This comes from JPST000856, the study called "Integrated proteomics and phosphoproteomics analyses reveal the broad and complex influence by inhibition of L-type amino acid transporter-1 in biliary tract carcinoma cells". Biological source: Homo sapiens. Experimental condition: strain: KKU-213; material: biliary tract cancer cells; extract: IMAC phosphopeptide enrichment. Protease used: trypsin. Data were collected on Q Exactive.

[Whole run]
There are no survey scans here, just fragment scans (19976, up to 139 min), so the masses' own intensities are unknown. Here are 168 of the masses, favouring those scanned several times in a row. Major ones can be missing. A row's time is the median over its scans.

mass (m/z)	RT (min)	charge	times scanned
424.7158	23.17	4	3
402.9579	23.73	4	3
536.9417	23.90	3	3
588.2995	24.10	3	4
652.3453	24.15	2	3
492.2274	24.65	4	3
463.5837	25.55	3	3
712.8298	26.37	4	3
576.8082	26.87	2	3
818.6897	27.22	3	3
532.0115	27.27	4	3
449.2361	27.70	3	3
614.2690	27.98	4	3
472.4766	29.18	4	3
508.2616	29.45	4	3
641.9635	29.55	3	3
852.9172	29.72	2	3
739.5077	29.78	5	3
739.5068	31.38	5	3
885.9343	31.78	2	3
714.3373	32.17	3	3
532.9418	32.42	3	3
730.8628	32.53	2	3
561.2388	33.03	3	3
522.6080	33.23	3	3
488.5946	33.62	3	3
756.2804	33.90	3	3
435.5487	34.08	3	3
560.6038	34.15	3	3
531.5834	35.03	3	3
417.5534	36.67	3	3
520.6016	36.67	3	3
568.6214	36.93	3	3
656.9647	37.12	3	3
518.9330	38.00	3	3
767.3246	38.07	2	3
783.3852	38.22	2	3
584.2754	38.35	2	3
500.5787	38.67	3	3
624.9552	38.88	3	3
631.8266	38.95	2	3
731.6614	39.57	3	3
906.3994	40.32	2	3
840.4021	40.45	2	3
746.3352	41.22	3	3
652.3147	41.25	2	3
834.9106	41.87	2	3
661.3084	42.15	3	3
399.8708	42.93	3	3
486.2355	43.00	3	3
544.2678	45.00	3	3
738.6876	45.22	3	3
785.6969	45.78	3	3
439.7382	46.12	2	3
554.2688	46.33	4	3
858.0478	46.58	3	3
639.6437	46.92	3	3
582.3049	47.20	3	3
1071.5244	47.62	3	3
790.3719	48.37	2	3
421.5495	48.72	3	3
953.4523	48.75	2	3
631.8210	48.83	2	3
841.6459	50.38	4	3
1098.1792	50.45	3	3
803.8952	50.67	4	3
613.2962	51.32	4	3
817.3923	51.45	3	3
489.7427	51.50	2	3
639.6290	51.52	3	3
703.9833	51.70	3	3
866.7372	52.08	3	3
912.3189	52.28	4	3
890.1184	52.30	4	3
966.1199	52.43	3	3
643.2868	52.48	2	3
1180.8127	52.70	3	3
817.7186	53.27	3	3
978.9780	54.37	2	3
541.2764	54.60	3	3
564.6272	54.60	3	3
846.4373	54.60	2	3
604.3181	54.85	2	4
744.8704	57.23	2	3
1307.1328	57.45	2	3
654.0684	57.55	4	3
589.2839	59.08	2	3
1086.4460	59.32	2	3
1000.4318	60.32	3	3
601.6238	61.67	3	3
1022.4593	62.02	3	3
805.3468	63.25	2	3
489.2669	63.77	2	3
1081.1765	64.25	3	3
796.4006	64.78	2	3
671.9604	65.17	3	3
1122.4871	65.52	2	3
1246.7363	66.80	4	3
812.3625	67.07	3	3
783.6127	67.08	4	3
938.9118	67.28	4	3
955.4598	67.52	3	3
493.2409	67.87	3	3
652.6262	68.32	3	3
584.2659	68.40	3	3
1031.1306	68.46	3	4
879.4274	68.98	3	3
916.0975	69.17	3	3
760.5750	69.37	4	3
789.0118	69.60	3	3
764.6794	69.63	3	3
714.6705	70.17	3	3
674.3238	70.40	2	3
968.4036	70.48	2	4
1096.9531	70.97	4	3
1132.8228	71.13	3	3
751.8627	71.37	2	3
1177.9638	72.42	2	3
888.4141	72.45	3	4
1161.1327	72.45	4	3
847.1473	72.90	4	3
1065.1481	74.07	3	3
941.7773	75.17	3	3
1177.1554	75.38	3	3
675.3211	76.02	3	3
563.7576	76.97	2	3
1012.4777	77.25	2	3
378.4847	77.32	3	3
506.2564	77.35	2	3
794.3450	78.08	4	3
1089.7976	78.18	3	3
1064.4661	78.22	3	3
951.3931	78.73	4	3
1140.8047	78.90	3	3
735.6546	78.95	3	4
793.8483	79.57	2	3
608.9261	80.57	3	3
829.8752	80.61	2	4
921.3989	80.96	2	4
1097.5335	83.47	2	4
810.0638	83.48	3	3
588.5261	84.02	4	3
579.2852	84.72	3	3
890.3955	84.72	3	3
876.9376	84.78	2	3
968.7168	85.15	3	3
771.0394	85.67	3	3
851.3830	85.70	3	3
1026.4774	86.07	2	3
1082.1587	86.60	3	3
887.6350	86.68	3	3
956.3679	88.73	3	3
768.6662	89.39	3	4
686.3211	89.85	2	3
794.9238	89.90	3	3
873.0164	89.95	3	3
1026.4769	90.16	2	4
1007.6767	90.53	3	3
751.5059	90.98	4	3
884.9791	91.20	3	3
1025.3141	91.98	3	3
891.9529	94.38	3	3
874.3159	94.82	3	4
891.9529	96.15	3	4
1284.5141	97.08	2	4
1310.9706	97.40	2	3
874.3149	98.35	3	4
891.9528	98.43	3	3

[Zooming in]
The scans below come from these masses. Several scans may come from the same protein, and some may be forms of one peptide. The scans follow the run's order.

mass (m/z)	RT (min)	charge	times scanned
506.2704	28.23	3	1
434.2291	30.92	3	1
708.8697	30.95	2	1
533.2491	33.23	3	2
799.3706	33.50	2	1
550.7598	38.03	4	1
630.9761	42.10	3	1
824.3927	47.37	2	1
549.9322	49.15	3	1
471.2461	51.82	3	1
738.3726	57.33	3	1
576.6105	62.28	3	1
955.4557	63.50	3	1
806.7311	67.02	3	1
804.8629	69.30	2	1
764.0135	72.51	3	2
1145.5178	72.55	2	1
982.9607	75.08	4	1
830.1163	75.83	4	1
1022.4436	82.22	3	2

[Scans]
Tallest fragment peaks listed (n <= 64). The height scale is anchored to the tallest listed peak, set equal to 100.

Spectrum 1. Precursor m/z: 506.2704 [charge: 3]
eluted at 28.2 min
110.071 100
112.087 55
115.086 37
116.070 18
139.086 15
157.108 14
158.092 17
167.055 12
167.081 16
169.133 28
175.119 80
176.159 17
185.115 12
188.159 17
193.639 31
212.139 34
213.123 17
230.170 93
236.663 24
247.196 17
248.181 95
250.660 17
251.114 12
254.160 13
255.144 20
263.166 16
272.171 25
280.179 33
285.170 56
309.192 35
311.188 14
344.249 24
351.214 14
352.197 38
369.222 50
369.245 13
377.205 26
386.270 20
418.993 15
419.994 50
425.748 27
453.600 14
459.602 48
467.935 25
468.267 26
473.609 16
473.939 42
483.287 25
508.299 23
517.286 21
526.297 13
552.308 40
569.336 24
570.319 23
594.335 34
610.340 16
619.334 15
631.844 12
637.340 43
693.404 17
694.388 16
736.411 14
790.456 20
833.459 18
Top candidate: [+229.1629]-RNS[+79.9663]PVERPPR
Probability: 99%
Source protein: Ubiquitin carboxyl-terminal hydrolase 19 (USP19, O94966)
Peak annotations:
y1	175.119
y2	272.171
y3	369.222
y3^2+	185.115
y4^2+	263.166
y7^2+	425.748
b1	386.270
b1^2+	193.639
b2^2+	250.660
y1-H2O	157.108
y1-NH3	158.092
y2-H2O	254.160
y2-NH3	255.144
y3-H2O	351.214
y3-NH3	352.197
y4-NH3	508.299
y5-NH3	637.340
y6-NH3	736.411
y7-NH3	833.459
b2-NH3	483.287
b3-H3PO4	569.336
b3-H3PO4^2+	285.170
prec-H3PO4^3+	473.609
imm(R-NH3)	112.087
tag ion	230.170

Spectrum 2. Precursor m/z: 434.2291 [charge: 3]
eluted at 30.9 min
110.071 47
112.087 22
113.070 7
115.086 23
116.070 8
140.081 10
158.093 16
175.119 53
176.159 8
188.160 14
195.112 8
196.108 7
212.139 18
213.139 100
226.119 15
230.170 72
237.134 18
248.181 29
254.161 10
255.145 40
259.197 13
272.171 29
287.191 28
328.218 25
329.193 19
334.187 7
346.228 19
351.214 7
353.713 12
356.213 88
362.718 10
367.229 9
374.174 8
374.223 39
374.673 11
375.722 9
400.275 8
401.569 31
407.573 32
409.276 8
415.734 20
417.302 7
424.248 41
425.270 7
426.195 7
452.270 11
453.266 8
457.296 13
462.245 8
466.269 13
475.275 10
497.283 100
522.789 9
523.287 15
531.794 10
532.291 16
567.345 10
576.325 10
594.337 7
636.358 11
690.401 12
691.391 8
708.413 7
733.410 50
Top candidate: [+229.1629]-GS[+79.9663]PPRPQPR
Probability: 99%
Source protein: Protein virilizer homolog (VIRMA, Q69YN4)
Peak annotations:
y1	175.119
y2	272.171
y4	497.283
y6^2+	375.722
y7^2+	424.248
b1	287.191
y1-NH3	158.093
y2-H2O	254.161
y2-NH3	255.145
y5-NH3	636.358
y6-NH3	733.410
y7-NH3^2+	415.734
b2-H3PO4	356.213
b3-H3PO4	453.266
b5-H3PO4^2+	353.713
b7-H3PO4^2+	466.269
a1	259.197
a2	426.195
prec-H3PO4^3+	401.569
internal-PP	195.112
internal-PQ	226.119
internal-PPR	351.214
internal-PPRPQ	576.325
imm(R-NH3)	112.087
tag ion	230.170

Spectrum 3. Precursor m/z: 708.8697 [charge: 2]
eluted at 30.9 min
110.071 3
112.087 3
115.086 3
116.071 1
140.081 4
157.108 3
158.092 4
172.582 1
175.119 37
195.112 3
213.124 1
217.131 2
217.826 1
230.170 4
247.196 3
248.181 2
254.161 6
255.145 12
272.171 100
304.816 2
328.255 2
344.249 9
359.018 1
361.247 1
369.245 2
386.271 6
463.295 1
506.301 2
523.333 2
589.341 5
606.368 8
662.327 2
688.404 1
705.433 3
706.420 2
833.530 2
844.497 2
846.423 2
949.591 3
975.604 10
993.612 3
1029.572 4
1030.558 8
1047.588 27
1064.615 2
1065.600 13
Top candidate: [+229.1629]-RHT[+79.9663]VGVADPR
Probability: 99%
Source protein: Serine/threonine-protein kinase SIK3 (SIK3, Q9Y2K2)
Peak annotations:
y1	175.119
y2	272.171
b1	386.271
b2	523.333
y1-H2O	157.108
y1-NH3	158.092
y2-H2O	254.161
y2-NH3	255.145
b2-NH3	506.301
b3-H3PO4	606.368
b4-H3PO4	705.433
b8-H3PO4	1047.588
imm(H)	110.071
imm(R-NH3)	112.087
tag ion	230.170

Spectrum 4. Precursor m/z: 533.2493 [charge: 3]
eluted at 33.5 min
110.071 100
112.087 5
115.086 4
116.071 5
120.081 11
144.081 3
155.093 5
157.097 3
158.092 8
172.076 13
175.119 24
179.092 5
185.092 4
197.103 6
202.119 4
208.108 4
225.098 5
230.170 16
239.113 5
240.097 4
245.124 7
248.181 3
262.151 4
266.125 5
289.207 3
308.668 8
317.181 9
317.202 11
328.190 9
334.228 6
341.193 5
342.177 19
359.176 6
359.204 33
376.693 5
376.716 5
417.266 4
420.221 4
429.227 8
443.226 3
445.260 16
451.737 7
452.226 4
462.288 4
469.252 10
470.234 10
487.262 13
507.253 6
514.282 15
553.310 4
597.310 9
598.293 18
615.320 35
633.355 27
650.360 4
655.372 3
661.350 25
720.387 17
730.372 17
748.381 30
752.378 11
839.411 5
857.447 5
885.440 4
Top candidate: [+229.1629]-SQS[+79.9663]FSHQQPSR
Probability: 98%
Source protein: Trafficking protein particle complex subunit 14 (TRAPPC14, Q8WVR3)
Peak annotations:
y1	175.119
y2	262.151
y3	359.204
y4	487.262
y5	615.320
y6	752.378
y6^2+	376.693
y7	839.411
b1	317.202
b2	445.260
y1-NH3	158.092
y2-NH3	245.124
y3-H2O	341.193
y3-NH3	342.177
y4-H2O	469.252
y4-NH3	470.234
y5-H2O	597.310
y5-NH3	598.293
b3-H3PO4	514.282
b4-H3PO4	661.350
b5-H3PO4	748.381
b6-H3PO4	885.440
b6-H3PO4^2+	443.226
b7-H3PO4^2+	507.253
a1	289.207
a2	417.266
internal-PS-CO	157.097
internal-PS	185.092
internal-SH-CO	197.103
internal-SH	225.098
internal-HQ	266.125
imm(H)	110.071
imm(R-NH3)	112.087
imm(F)	120.081
tag ion	230.170

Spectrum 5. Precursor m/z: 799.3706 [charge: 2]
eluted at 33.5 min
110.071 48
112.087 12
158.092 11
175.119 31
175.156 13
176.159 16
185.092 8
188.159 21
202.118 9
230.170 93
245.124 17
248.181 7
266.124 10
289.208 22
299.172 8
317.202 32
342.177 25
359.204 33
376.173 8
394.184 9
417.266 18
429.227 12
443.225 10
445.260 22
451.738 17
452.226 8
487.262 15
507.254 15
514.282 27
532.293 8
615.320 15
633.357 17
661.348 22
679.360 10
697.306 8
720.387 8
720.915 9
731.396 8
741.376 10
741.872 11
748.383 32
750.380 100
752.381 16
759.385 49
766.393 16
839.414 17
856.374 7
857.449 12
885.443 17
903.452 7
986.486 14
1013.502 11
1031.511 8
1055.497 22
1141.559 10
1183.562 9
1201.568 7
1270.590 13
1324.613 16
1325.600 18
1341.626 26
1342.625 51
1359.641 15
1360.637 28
Same neutral mass as scan 4, in a different charge state and at about the same time. A modification may sit on another residue here, which would move the fragments between the two sites. Recurring here: scan 4's b1, b2, y1, y3, y4, y5 and y6.
Top candidate: [+229.1629]-SQSFS[+79.9663]HQQPSR
Probability: 60%
Runners-up: [+229.1629]-SQS[+79.9663]FSHQQPSR (35%)
Localization is not certain.
Source protein: Trafficking protein particle complex subunit 14 (TRAPPC14, Q8WVR3)
Peak annotations under the best match:
y1	175.119
y3	359.204
y4	487.262
y5	615.320
y6	752.381
b1	317.202
b2	445.260
b3	532.293
b4	679.360
y1-NH3	158.092
y2-NH3	245.124
y3-NH3	342.177
y9-H3PO4	1055.497
y10-H3PO4	1183.562
b3-H2O	514.282
b4-H2O	661.348
b5-H3PO4	748.383
b6-H3PO4	885.443
b6-H3PO4^2+	443.225
b7-H3PO4	1013.502
b7-H3PO4^2+	507.254
b8-H3PO4	1141.559
a1	289.208
a2	417.266
prec-H3PO4^2+	750.380
internal-PS	185.092
internal-HQ	266.124
internal-HQQ	394.184
imm(H)	110.071
imm(R-NH3)	112.087
tag ion	230.170

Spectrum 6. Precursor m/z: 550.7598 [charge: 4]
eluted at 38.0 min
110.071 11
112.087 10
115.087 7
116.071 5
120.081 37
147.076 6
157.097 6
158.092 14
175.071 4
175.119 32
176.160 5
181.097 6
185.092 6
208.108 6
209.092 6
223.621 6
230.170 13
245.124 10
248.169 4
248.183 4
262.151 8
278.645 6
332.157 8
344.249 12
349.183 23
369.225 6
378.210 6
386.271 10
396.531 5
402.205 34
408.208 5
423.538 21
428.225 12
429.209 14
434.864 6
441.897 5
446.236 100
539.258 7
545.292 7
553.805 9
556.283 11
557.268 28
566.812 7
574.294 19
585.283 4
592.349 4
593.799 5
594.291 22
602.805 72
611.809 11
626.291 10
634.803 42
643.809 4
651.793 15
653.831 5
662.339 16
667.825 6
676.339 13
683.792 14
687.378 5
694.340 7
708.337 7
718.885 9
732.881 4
Top candidate: [+229.1629]-RHS[+79.9663]M[+15.9949]REEDFIQPSSR
Probability: 99%
Source protein: Protein-tyrosine kinase 2-beta (PTK2B, Q14289)
Peak annotations:
y1	175.119
y2	262.151
y3	349.183
y4	446.236
y4^2+	223.621
y5	574.294
y6	687.378
b1	386.271
b8^2+	683.792
y1-NH3	158.092
y2-NH3	245.124
y3-NH3	332.157
y4-H2O	428.225
y4-NH3	429.209
y5-H2O	556.283
y5-NH3	557.268
y5-H2O^2+	278.645
b3-H3PO4	592.349
b8-H3PO4^2+	634.803
b9-H3PO4^2+	708.337
a3	662.339
internal-SS-CO	147.076
internal-PS-CO	157.097
internal-SS	175.071
internal-PS	185.092
imm(H)	110.071
imm(R-NH3)	112.087
imm(F)	120.081
tag ion	230.170

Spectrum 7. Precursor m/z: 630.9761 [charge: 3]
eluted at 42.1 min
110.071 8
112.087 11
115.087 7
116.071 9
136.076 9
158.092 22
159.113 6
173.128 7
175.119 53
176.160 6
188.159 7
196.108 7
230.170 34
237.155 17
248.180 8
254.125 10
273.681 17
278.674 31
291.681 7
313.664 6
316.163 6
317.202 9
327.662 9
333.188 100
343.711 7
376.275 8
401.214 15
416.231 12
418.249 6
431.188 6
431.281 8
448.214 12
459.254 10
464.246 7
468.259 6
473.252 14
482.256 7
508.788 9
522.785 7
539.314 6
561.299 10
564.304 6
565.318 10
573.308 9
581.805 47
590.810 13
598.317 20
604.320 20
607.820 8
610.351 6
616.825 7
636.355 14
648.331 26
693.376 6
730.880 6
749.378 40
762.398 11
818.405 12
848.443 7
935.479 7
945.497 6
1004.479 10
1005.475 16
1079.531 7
Top candidate: [+229.1629]-SRT[+79.9663]ASGSSVTSLDGTR
Probability: 95%
Source protein: Protein NDRG1 (NDRG1, Q92597)
Peak annotations:
y1	175.119
y3	333.188
y4	448.214
y5	561.299
y6	648.331
y7	749.378
y8	848.443
y9	935.479
y11	1079.531
b1	317.202
b2^2+	237.155
b3^2+	327.662
y1-NH3	158.092
y3-NH3	316.163
y4-NH3	431.188
y10-NH3	1005.475
b3-H3PO4^2+	278.674
b8-H3PO4	945.497
b8-H3PO4^2+	473.252
b9-H3PO4^2+	522.785
b10-H3PO4^2+	573.308
b11-H3PO4^2+	616.825
b13-H3PO4^2+	730.880
prec-H3PO4^3+	598.317
imm(R-NH3)	112.087
tag ion	230.170

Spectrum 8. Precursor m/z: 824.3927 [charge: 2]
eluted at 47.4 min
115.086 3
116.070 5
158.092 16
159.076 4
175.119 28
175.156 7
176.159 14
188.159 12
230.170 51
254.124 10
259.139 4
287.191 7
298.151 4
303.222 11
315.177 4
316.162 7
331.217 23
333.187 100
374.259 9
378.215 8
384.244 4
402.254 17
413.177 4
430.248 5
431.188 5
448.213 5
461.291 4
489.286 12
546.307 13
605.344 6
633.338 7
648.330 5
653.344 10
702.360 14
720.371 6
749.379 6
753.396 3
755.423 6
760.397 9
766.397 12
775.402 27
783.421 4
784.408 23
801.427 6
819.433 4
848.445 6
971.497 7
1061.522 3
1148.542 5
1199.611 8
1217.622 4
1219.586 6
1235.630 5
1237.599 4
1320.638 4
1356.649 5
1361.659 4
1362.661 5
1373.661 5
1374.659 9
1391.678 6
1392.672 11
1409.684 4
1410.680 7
Relative to scan 7, the neutral mass is about 243.14 Da lighter. The peaks in common include scan 7's y1, y3, y4, y6, y7 and y8.
Top candidate: [+229.1629]-TASGSS[+79.9663]VTSLDGTR
Probability: 90%
Runners-up: [+229.1629]-TASGSSVT[+79.9663]SLDGTR (5%)
Localization is not certain.
Source protein: Protein NDRG1 (NDRG1, Q92597)
Peak annotations under the best match:
y1	175.119
y3	333.187
y4	448.213
y6	648.330
y7	749.379
y8	848.445
b1	331.217
b2	402.254
b3	489.286
b4	546.307
b5	633.338
y1-NH3	158.092
y2-NH3	259.139
y3-H2O	315.177
y3-NH3	316.162
y4-NH3	431.188
y11-H3PO4	1061.522
y12-H3PO4	1148.542
y13-H3PO4	1219.586
b2-H2O	384.244
b6-H3PO4	702.360
b7-H3PO4	801.427
b11-H3PO4	1217.622
a1	303.222
a2	374.259
a3	461.291
a5	605.344
prec-H3PO4^2+	775.402
internal-AS	159.076
tag ion	230.170

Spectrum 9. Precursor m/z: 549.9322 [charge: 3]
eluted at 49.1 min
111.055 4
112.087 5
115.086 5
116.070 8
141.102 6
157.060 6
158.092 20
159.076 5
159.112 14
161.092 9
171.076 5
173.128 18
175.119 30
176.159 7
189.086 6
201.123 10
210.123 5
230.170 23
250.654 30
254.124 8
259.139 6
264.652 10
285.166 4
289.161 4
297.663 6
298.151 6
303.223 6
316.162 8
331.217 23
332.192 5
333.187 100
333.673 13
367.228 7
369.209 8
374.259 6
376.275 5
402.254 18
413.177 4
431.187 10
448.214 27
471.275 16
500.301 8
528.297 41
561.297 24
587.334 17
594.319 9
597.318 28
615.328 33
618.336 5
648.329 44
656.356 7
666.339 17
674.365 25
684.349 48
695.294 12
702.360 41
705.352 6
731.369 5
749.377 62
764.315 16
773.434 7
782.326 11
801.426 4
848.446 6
The same neutral mass as scan 8, at another charge, but 2 min later. A modification may sit on another residue here, which would move the fragments between the two sites. Recurring here: that scan's b1, b2, y1, y3, y4, y6, y7 and y8.
Top candidate: [+229.1629]-TAS[+79.9663]GSSVTSLDGTR
Probability: 98%
Source protein: Protein NDRG1 (NDRG1, Q92597)
Peak annotations:
y1	175.119
y3	333.187
y4	448.214
y5	561.297
y6	648.329
y7	749.377
y8	848.446
b1	331.217
b2	402.254
y1-NH3	158.092
y2-NH3	259.139
y3-NH3	316.162
y4-NH3	431.187
y7-H2O	731.369
b3-H3PO4	471.275
b4-H3PO4	528.297
b5-H3PO4	615.328
b5-H2O	695.294
b6-H3PO4	702.360
b6-H2O	782.326
b7-H3PO4	801.426
a1	303.223
a2	374.259
internal-GT	159.076
internal-TS-CO	161.092
internal-TS-H2O	171.076
internal-VT-CO	173.128
internal-TS	189.086
internal-VT	201.123
imm(R-NH3)	112.087
tag ion	230.170

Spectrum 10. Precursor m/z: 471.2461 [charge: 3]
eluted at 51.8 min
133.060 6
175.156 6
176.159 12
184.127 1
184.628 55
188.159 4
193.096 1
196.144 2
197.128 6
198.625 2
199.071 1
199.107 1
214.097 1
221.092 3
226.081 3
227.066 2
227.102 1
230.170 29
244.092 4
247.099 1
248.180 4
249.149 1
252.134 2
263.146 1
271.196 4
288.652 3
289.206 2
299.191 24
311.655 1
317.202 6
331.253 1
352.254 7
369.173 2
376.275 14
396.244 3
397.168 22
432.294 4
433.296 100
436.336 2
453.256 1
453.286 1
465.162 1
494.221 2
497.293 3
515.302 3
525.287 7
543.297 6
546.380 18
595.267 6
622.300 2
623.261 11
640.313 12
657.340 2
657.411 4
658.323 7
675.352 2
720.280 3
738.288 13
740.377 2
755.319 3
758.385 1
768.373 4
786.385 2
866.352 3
Top candidate: [+229.1629]-S[+79.9663]PEDQLGK[+229.1629]
Probability: 99%
Source protein: Protein TASOR (TASOR, Q9UK61)
Peak annotations:
y1	376.275
y2	433.296
y3	546.380
b1	397.168
b2	494.221
b3	623.261
b4	738.288
b5	866.352
y4-NH3	657.411
b2-H3PO4	396.244
b3-H3PO4	525.287
b4-H3PO4	640.313
b4-H2O	720.280
b5-H3PO4	768.373
a1	369.173
a3	595.267
internal-PE-CO	199.107
internal-PE	227.102
internal-DQ	244.092
tag ion	230.170

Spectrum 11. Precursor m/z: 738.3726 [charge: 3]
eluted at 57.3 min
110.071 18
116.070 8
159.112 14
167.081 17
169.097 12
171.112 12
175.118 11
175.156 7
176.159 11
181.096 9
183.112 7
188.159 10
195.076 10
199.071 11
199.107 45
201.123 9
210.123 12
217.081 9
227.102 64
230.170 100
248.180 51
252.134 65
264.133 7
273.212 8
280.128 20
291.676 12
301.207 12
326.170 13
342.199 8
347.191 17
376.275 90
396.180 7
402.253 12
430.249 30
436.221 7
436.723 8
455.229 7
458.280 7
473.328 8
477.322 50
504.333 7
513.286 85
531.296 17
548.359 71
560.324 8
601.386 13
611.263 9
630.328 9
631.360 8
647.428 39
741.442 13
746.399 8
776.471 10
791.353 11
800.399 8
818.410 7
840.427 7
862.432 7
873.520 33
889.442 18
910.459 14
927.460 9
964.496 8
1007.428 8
Top candidate: [+229.1629]-AET[+79.9663]PTESVSEPEVATK[+229.1629]
Probability: 85%
Runners-up: [+229.1629]-AETPT[+79.9663]ESVSEPEVATK[+229.1629] (10%)
Localization is not certain.
Source protein: DNA ligase 1 (LIG1, P18858)
Peak annotations under the best match:
y1	376.275
y2	477.322
y3	548.359
y4	647.428
y5	776.471
y6	873.520
b1	301.207
b2	430.249
b3	611.263
b3-H3PO4	513.286
b5-H2O	791.353
b6-H3PO4	840.427
b7-H3PO4	927.460
b7-H2O	1007.428
a1	273.212
a2	402.253
internal-PEV	326.170
tag ion	230.170

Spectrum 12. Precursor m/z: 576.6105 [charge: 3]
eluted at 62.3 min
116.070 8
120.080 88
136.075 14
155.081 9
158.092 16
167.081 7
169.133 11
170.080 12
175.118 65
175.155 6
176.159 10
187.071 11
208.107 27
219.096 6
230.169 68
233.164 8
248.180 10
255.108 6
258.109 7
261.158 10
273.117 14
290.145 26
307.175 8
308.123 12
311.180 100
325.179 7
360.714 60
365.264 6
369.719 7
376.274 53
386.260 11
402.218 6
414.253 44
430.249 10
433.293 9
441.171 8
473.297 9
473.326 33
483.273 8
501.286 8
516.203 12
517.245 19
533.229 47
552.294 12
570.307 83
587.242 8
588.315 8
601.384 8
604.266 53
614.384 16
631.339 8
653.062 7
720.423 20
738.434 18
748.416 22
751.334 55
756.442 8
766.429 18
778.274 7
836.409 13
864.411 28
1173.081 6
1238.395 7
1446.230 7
Top candidate: not identified

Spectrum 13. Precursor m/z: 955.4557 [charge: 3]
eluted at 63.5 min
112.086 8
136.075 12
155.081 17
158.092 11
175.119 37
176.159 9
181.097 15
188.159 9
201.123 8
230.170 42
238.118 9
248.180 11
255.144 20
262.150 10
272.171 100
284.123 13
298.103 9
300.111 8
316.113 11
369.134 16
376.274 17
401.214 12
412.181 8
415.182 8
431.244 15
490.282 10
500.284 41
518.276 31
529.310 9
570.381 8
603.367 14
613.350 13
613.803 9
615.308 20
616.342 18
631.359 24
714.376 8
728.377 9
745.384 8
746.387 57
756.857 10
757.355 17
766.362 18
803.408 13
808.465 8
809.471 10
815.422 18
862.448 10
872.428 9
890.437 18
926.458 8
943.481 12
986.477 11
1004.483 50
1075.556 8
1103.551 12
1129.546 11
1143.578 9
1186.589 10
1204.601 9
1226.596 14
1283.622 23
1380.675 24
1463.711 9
Top candidate: [+229.1629]-SNSIDGSNVTVT[+79.9663]PGPGEQTVDVEPR
Probability: 98%
Source protein: Transcriptional-regulating factor 1 (TRERF1, Q96PN7)
Peak annotations:
y1	175.119
y2	272.171
y3	401.214
y4	500.284
y5	615.308
y6	714.376
y7	815.422
y8	943.481
y10	1129.546
y11	1226.596
y11^2+	613.803
y12	1283.622
y13	1380.675
b2	431.244
b3	518.276
b4	631.359
b5	746.387
b6	803.408
b7	890.437
b8	1004.483
b9	1103.551
b10	1204.601
y1-NH3	158.092
y2-NH3	255.144
y8-NH3	926.458
y14-H3PO4	1463.711
b4-H2O	613.350
b5-H2O	728.377
b7-H2O	872.428
b8-H2O	986.477
b10-H2O	1186.589
a3	490.282
a4	603.367
a7	862.448
a9	1075.556
internal-PG	155.081
internal-SI	201.123
internal-PGE	284.123
internal-PGEQ	412.181
imm(R-NH3)	112.086
tag ion	230.170

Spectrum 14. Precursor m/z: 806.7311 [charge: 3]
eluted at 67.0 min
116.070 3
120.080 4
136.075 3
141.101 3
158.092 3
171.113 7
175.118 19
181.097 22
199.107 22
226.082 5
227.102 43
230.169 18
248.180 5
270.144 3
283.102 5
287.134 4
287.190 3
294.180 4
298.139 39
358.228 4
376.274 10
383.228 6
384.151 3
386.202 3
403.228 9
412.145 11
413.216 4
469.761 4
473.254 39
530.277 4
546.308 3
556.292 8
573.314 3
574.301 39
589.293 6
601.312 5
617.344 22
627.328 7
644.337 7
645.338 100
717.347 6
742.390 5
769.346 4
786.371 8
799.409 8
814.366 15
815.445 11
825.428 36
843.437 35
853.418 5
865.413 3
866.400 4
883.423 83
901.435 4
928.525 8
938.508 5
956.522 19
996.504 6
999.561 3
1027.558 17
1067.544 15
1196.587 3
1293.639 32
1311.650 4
Top candidate: [+229.1629]-GADTAPTLAPEALPS[+79.9663]QGEVER
Probability: 99%
Source protein: Proline-, glutamic acid- and leucine-rich protein 1 (PELP1, Q8IZL8)
Peak annotations:
y1	175.118
y3	403.228
y5	589.293
y6	717.347
b1	287.190
b2	358.228
b3	473.254
b4	574.301
b5	645.338
b6	742.390
b7	843.437
b8	956.522
b9	1027.558
y1-NH3	158.092
y2-NH3	287.134
y3-NH3	386.202
y7-H3PO4	786.371
y8-H3PO4	883.423
y9-H3PO4	996.504
y10-H3PO4	1067.544
y11-H3PO4	1196.587
y12-H3PO4	1293.639
b4-H2O	556.292
b5-H2O	627.328
b7-H2O	825.428
b8-H2O	938.508
a4	546.308
a5	617.344
a7	815.445
a8	928.525
a9	999.561
internal-PT-CO	171.113
internal-PT-H2O	181.097
internal-PT	199.107
internal-PE	227.102
internal-TAP	270.144
internal-APE	298.139
internal-APTL	383.228
tag ion	230.169

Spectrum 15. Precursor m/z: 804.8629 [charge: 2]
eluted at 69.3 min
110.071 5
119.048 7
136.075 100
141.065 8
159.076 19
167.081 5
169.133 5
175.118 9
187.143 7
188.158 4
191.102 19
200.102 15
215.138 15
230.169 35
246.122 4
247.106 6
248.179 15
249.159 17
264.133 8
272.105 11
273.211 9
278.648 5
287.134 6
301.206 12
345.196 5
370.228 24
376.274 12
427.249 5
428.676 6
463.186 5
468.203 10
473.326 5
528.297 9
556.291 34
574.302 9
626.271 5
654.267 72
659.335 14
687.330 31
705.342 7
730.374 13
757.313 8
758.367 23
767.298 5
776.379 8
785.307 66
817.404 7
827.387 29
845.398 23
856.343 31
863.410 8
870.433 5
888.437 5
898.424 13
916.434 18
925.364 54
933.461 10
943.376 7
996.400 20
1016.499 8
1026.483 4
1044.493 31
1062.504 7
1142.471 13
Top candidate: [+229.1629]-AS[+79.9663]GEMASAQYITA
Probability: 99%
Source protein: Ubiquitin carboxyl-terminal hydrolase 14 (USP14, P54578)
Peak annotations:
y2	191.102
b1	301.206
b2	468.203
b4	654.267
b5	785.307
b6	856.343
b7	943.376
b9	1142.471
b2-H3PO4	370.228
b3-H3PO4	427.249
b4-H3PO4	556.291
b5-H3PO4	687.330
b5-H2O	767.298
b6-H3PO4	758.367
b7-H3PO4	845.398
b7-H2O	925.364
b8-H3PO4	916.434
b8-H2O	996.400
b9-H3PO4	1044.493
a1	273.211
a4	626.271
a5	757.313
internal-AS-H2O	141.065
internal-AS	159.076
internal-IT-CO	187.143
internal-AQ	200.102
internal-IT	215.138
internal-SAQ	287.134
imm(Y)	136.075
tag ion	230.169

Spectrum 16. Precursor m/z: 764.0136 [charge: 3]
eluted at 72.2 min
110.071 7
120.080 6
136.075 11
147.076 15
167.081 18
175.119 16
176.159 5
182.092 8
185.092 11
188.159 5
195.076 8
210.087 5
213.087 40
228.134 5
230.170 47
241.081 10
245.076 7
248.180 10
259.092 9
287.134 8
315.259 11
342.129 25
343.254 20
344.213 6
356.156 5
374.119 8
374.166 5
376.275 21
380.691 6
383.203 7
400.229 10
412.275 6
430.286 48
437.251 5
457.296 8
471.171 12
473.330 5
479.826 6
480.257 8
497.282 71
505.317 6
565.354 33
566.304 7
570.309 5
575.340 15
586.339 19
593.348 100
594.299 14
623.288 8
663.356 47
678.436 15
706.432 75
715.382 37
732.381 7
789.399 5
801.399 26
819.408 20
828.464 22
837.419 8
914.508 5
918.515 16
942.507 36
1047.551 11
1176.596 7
Top candidate: [+229.1629]-ISYIPDEEVSS[+79.9663]PS[+79.9663]PPQR
Probability: 80%
Runners-up: [+229.1629]-ISYIPDEEVS[+79.9663]SPS[+79.9663]PPQR (20%)
Localization is not certain.
Source protein: Insulin-like growth factor 2 mRNA-binding protein 2 (IGF2BP2, Q9Y6M1)
Peak annotations under the best match:
y1	175.119
y3	400.229
y4	497.282
b1	343.254
b2	430.286
b3	593.348
b4	706.432
b6	918.515
b7	1047.551
b8	1176.596
y3-NH3	383.203
y4-NH3	480.257
y5-H3PO4	566.304
y6-H3PO4	663.356
b2-H2O	412.275
b3-H2O	575.340
a1	315.259
a3	565.354
a4	678.436
internal-PD-CO	185.092
internal-PD	213.087
internal-EE-H2O	241.081
internal-DE	245.076
internal-EE	259.092
internal-PDE	342.129
internal-DEE	374.119
internal-PDEE	471.171
imm(Y)	136.075
tag ion	230.170

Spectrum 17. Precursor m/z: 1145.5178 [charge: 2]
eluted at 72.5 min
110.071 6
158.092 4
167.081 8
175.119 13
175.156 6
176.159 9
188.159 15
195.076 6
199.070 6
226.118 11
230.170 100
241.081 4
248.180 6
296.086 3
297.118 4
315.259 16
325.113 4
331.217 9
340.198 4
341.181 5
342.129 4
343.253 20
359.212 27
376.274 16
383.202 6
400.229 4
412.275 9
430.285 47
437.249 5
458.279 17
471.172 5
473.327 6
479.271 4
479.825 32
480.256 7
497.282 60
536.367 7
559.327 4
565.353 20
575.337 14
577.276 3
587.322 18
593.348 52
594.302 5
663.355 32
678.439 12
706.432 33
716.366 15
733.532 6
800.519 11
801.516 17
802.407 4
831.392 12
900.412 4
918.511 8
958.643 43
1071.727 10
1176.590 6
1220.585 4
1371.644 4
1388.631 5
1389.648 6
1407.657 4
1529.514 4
Top candidate: [+229.1629]-ISYIPDEEVSS[+79.9663]PS[+79.9663]PPQR
Probability: 80%
Runners-up: [+229.1629]-ISYIPDEEVS[+79.9663]SPS[+79.9663]PPQR (15%)
Localization is not certain.
Source protein: Insulin-like growth factor 2 mRNA-binding protein 2 (IGF2BP2, Q9Y6M1)
Peak annotations under the best match:
y1	175.119
y3	400.229
y4	497.282
b1	343.253
b2	430.285
b3	593.348
b4	706.432
b6	918.511
b8	1176.590
y1-NH3	158.092
y3-NH3	383.202
y4-H2O	479.271
y4-NH3	480.256
y6-H3PO4	663.355
b2-H2O	412.275
b3-H2O	575.337
a1	315.259
a3	565.353
a4	678.439
internal-PQ	226.118
internal-PDE	342.129
internal-PDEE	471.172
tag ion	230.170

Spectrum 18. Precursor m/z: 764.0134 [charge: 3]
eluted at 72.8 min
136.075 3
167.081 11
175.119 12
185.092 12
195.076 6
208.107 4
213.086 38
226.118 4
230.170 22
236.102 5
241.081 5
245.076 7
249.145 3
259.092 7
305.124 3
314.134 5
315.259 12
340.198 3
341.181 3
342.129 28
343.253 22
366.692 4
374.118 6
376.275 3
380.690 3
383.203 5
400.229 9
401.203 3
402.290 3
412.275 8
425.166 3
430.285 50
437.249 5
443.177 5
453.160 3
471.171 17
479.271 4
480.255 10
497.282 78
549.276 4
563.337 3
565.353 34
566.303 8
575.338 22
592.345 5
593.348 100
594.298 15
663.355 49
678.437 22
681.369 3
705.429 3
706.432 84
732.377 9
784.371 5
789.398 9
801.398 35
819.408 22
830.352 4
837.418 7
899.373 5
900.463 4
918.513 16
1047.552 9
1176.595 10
Top candidate: [+229.1629]-ISYIPDEEVSS[+79.9663]PS[+79.9663]PPQR
Probability: 90%
Runners-up: [+229.1629]-ISYIPDEEVS[+79.9663]SPS[+79.9663]PPQR (10%)
Localization is not certain.
Source protein: Insulin-like growth factor 2 mRNA-binding protein 2 (IGF2BP2, Q9Y6M1)
Peak annotations under the best match:
y1	175.119
y3	400.229
y4	497.282
y4^2+	249.145
b1	343.253
b2	430.285
b3	593.348
b4	706.432
b6	918.513
b7	1047.552
b8	1176.595
y3-NH3	383.203
y4-H2O	479.271
y4-NH3	480.255
y5-H3PO4	566.303
y6-H3PO4	663.355
y7-H3PO4	830.352
b2-H2O	412.275
b3-H2O	575.338
a1	315.259
a2	402.290
a3	565.353
a4	678.437
internal-PD-CO	185.092
internal-PD	213.086
internal-PQ	226.118
internal-EE-H2O	241.081
internal-DE	245.076
internal-EE	259.092
internal-PDE	342.129
internal-DEE	374.118
internal-PDEE	471.171
imm(Y)	136.075
tag ion	230.170

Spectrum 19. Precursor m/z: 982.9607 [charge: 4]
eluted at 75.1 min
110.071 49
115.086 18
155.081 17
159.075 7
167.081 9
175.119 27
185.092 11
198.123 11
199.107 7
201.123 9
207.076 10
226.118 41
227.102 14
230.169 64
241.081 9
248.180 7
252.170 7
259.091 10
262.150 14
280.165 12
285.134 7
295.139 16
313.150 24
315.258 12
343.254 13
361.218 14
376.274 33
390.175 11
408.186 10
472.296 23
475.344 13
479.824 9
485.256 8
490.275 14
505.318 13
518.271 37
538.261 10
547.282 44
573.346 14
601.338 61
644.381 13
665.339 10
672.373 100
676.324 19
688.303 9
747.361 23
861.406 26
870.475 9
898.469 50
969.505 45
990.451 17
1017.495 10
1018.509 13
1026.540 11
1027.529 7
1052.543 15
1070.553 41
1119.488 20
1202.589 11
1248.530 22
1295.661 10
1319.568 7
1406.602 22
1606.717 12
Top candidate: [+229.1629]-IEEAPEATPQPSQPGPSS[+79.9663]PISLSAEEENAEGEVSR
Probability: 60%
Runners-up: [+229.1629]-IEEAPEATPQPS[+79.9663]QPGPSSPISLSAEEENAEGEVSR (25%); [+229.1629]-IEEAPEATPQPSQPGPS[+79.9663]SPISLSAEEENAEGEVSR (15%)
Localization is not certain.
Source protein: SWI/SNF-related matrix-associated actin-dependent regulator of chromatin subfamily A containing DEAD/H box 1 (SMARCAD1, Q9H4L7)
Peak annotations under the best match:
y1	175.119
y2	262.150
y3	361.218
y5	547.282
y6	676.324
y7	747.361
y8	861.406
y9	990.451
y10	1119.488
y11	1248.530
y12	1319.568
y13	1406.602
y15	1606.717
b1	343.254
b2	472.296
b3	601.338
b4	672.373
b6	898.469
b7	969.505
b8	1070.553
b10	1295.661
b8-H2O	1052.543
a1	315.258
a3	573.346
a4	644.381
a6	870.475
internal-PG	155.081
internal-SA	159.075
internal-PS-H2O	167.081
internal-PS	185.092
internal-PQ-CO	198.123
internal-TP	199.107
internal-IS	201.123
internal-PQ	226.118
internal-PE	227.102
internal-EE-H2O	241.081
internal-EE	259.091
internal-QPS-H2O	295.139
internal-QPS	313.150
internal-PQPSQ	538.261
tag ion	230.169

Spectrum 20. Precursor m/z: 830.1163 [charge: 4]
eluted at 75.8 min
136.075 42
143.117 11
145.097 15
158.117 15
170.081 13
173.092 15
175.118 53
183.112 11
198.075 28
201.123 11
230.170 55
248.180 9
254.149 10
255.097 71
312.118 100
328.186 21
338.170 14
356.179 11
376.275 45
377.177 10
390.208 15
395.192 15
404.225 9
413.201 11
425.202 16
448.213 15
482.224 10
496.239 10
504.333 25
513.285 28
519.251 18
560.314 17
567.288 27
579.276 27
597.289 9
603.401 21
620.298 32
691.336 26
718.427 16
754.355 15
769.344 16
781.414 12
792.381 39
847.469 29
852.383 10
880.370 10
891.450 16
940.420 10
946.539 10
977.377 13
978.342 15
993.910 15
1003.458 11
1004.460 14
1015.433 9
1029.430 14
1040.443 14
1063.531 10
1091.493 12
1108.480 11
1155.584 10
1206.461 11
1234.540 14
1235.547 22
Top candidate: no reliable match

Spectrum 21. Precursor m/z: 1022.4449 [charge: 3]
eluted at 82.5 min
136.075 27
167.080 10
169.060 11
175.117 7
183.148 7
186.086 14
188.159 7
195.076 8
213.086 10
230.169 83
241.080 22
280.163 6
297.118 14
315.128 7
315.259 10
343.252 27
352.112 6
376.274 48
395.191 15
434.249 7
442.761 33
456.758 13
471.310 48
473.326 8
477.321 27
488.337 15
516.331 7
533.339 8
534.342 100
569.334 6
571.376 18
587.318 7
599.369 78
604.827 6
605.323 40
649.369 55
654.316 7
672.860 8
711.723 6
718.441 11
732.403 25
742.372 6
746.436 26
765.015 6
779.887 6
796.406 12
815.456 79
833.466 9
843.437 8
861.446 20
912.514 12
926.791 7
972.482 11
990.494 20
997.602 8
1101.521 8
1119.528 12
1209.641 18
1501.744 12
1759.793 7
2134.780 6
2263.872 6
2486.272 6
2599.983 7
Top candidate: [+229.1629]-LQQFSPLS[+79.9663]DY[+79.9663]EGQEEEM[+15.9949]N[+0.9840]GTK[+229.1629]
Probability: 90%
Source protein: Protein TASOR (TASOR, Q9UK61)
Peak annotations:
y1	376.274
y2	477.321
y3	534.342
y4	649.369
y5	796.406
b1	343.252
b2	471.310
b3	599.369
b4	746.436
b5	833.466
y3-H2O	516.331
y5-CH4SO	732.403
y6-CH4SO	861.446
y7-CH4SO	990.494
y8-CH4SO	1119.528
b5-H2O	815.456
b6-H2O	912.514
a1	315.259
a3	571.376
a4	718.441
internal-GQ	186.086
internal-EGQ-H2O	297.118
internal-EGQ	315.128
imm(Y)	136.075
tag ion	230.169

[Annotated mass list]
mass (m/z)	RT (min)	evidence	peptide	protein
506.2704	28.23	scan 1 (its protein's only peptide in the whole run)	[+229.1629]-RNS[+79.9663]PVERPPR	USP19 (rests on one peptide)
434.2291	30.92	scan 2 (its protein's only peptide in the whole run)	[+229.1629]-GS[+79.9663]PPRPQPR	VIRMA (rests on one peptide)
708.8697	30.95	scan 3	[+229.1629]-RHT[+79.9663]VGVADPR	SIK3
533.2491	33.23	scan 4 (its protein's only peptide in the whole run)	[+229.1629]-SQS[+79.9663]FSHQQPSR	TRAPPC14 (rests on one peptide)
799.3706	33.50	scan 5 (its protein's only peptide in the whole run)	[+229.1629]-SQSFS[+79.9663]HQQPSR (site uncertain)	TRAPPC14 (rests on one peptide)
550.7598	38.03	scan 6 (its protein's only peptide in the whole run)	[+229.1629]-RHS[+79.9663]M[+15.9949]REEDFIQPSSR	PTK2B (rests on one peptide)
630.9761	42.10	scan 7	[+229.1629]-SRT[+79.9663]ASGSSVTSLDGTR	NDRG1
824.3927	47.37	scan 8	[+229.1629]-TASGSS[+79.9663]VTSLDGTR (site uncertain)	NDRG1
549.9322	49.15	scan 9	[+229.1629]-TAS[+79.9663]GSSVTSLDGTR	NDRG1
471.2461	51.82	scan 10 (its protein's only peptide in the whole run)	[+229.1629]-S[+79.9663]PEDQLGK[+229.1629]	TASOR (rests on one peptide)
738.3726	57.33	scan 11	[+229.1629]-AET[+79.9663]PTESVSEPEVATK[+229.1629] (site uncertain)	LIG1
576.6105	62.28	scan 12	unknown	-
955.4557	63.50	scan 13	[+229.1629]-SNSIDGSNVTVT[+79.9663]PGPGEQTVDVEPR	TRERF1
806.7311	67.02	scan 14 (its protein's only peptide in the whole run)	[+229.1629]-GADTAPTLAPEALPS[+79.9663]QGEVER	PELP1 (rests on one peptide)
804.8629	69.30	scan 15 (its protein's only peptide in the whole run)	[+229.1629]-AS[+79.9663]GEMASAQYITA	USP14 (rests on one peptide)
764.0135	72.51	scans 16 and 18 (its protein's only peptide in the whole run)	[+229.1629]-ISYIPDEEVSS[+79.9663]PS[+79.9663]PPQR (site uncertain)	IGF2BP2 (rests on one peptide)
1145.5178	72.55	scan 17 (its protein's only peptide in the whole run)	[+229.1629]-ISYIPDEEVSS[+79.9663]PS[+79.9663]PPQR (site uncertain)	IGF2BP2 (rests on one peptide)
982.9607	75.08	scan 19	[+229.1629]-IEEAPEATPQPSQPGPSS[+79.9663]PISLSAEEENAEGEVSR (site uncertain)	SMARCAD1
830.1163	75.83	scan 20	unknown	-
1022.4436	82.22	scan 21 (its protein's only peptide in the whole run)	[+229.1629]-LQQFSPLS[+79.9663]DY[+79.9663]EGQEEEM[+15.9949]N[+0.9840]GTK[+229.1629]	TASOR (rests on one peptide)

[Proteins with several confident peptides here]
- Scans 7, 8 and 9: 2 peptides of Protein NDRG1 (NDRG1, Q92597). These scans cover residues 326-341 of its 394 residues.
- Scans 10 and 21: 2 peptides of Protein TASOR (TASOR, Q9UK61). These scans cover residues 629-649 and 927-934 of its 1670 residues.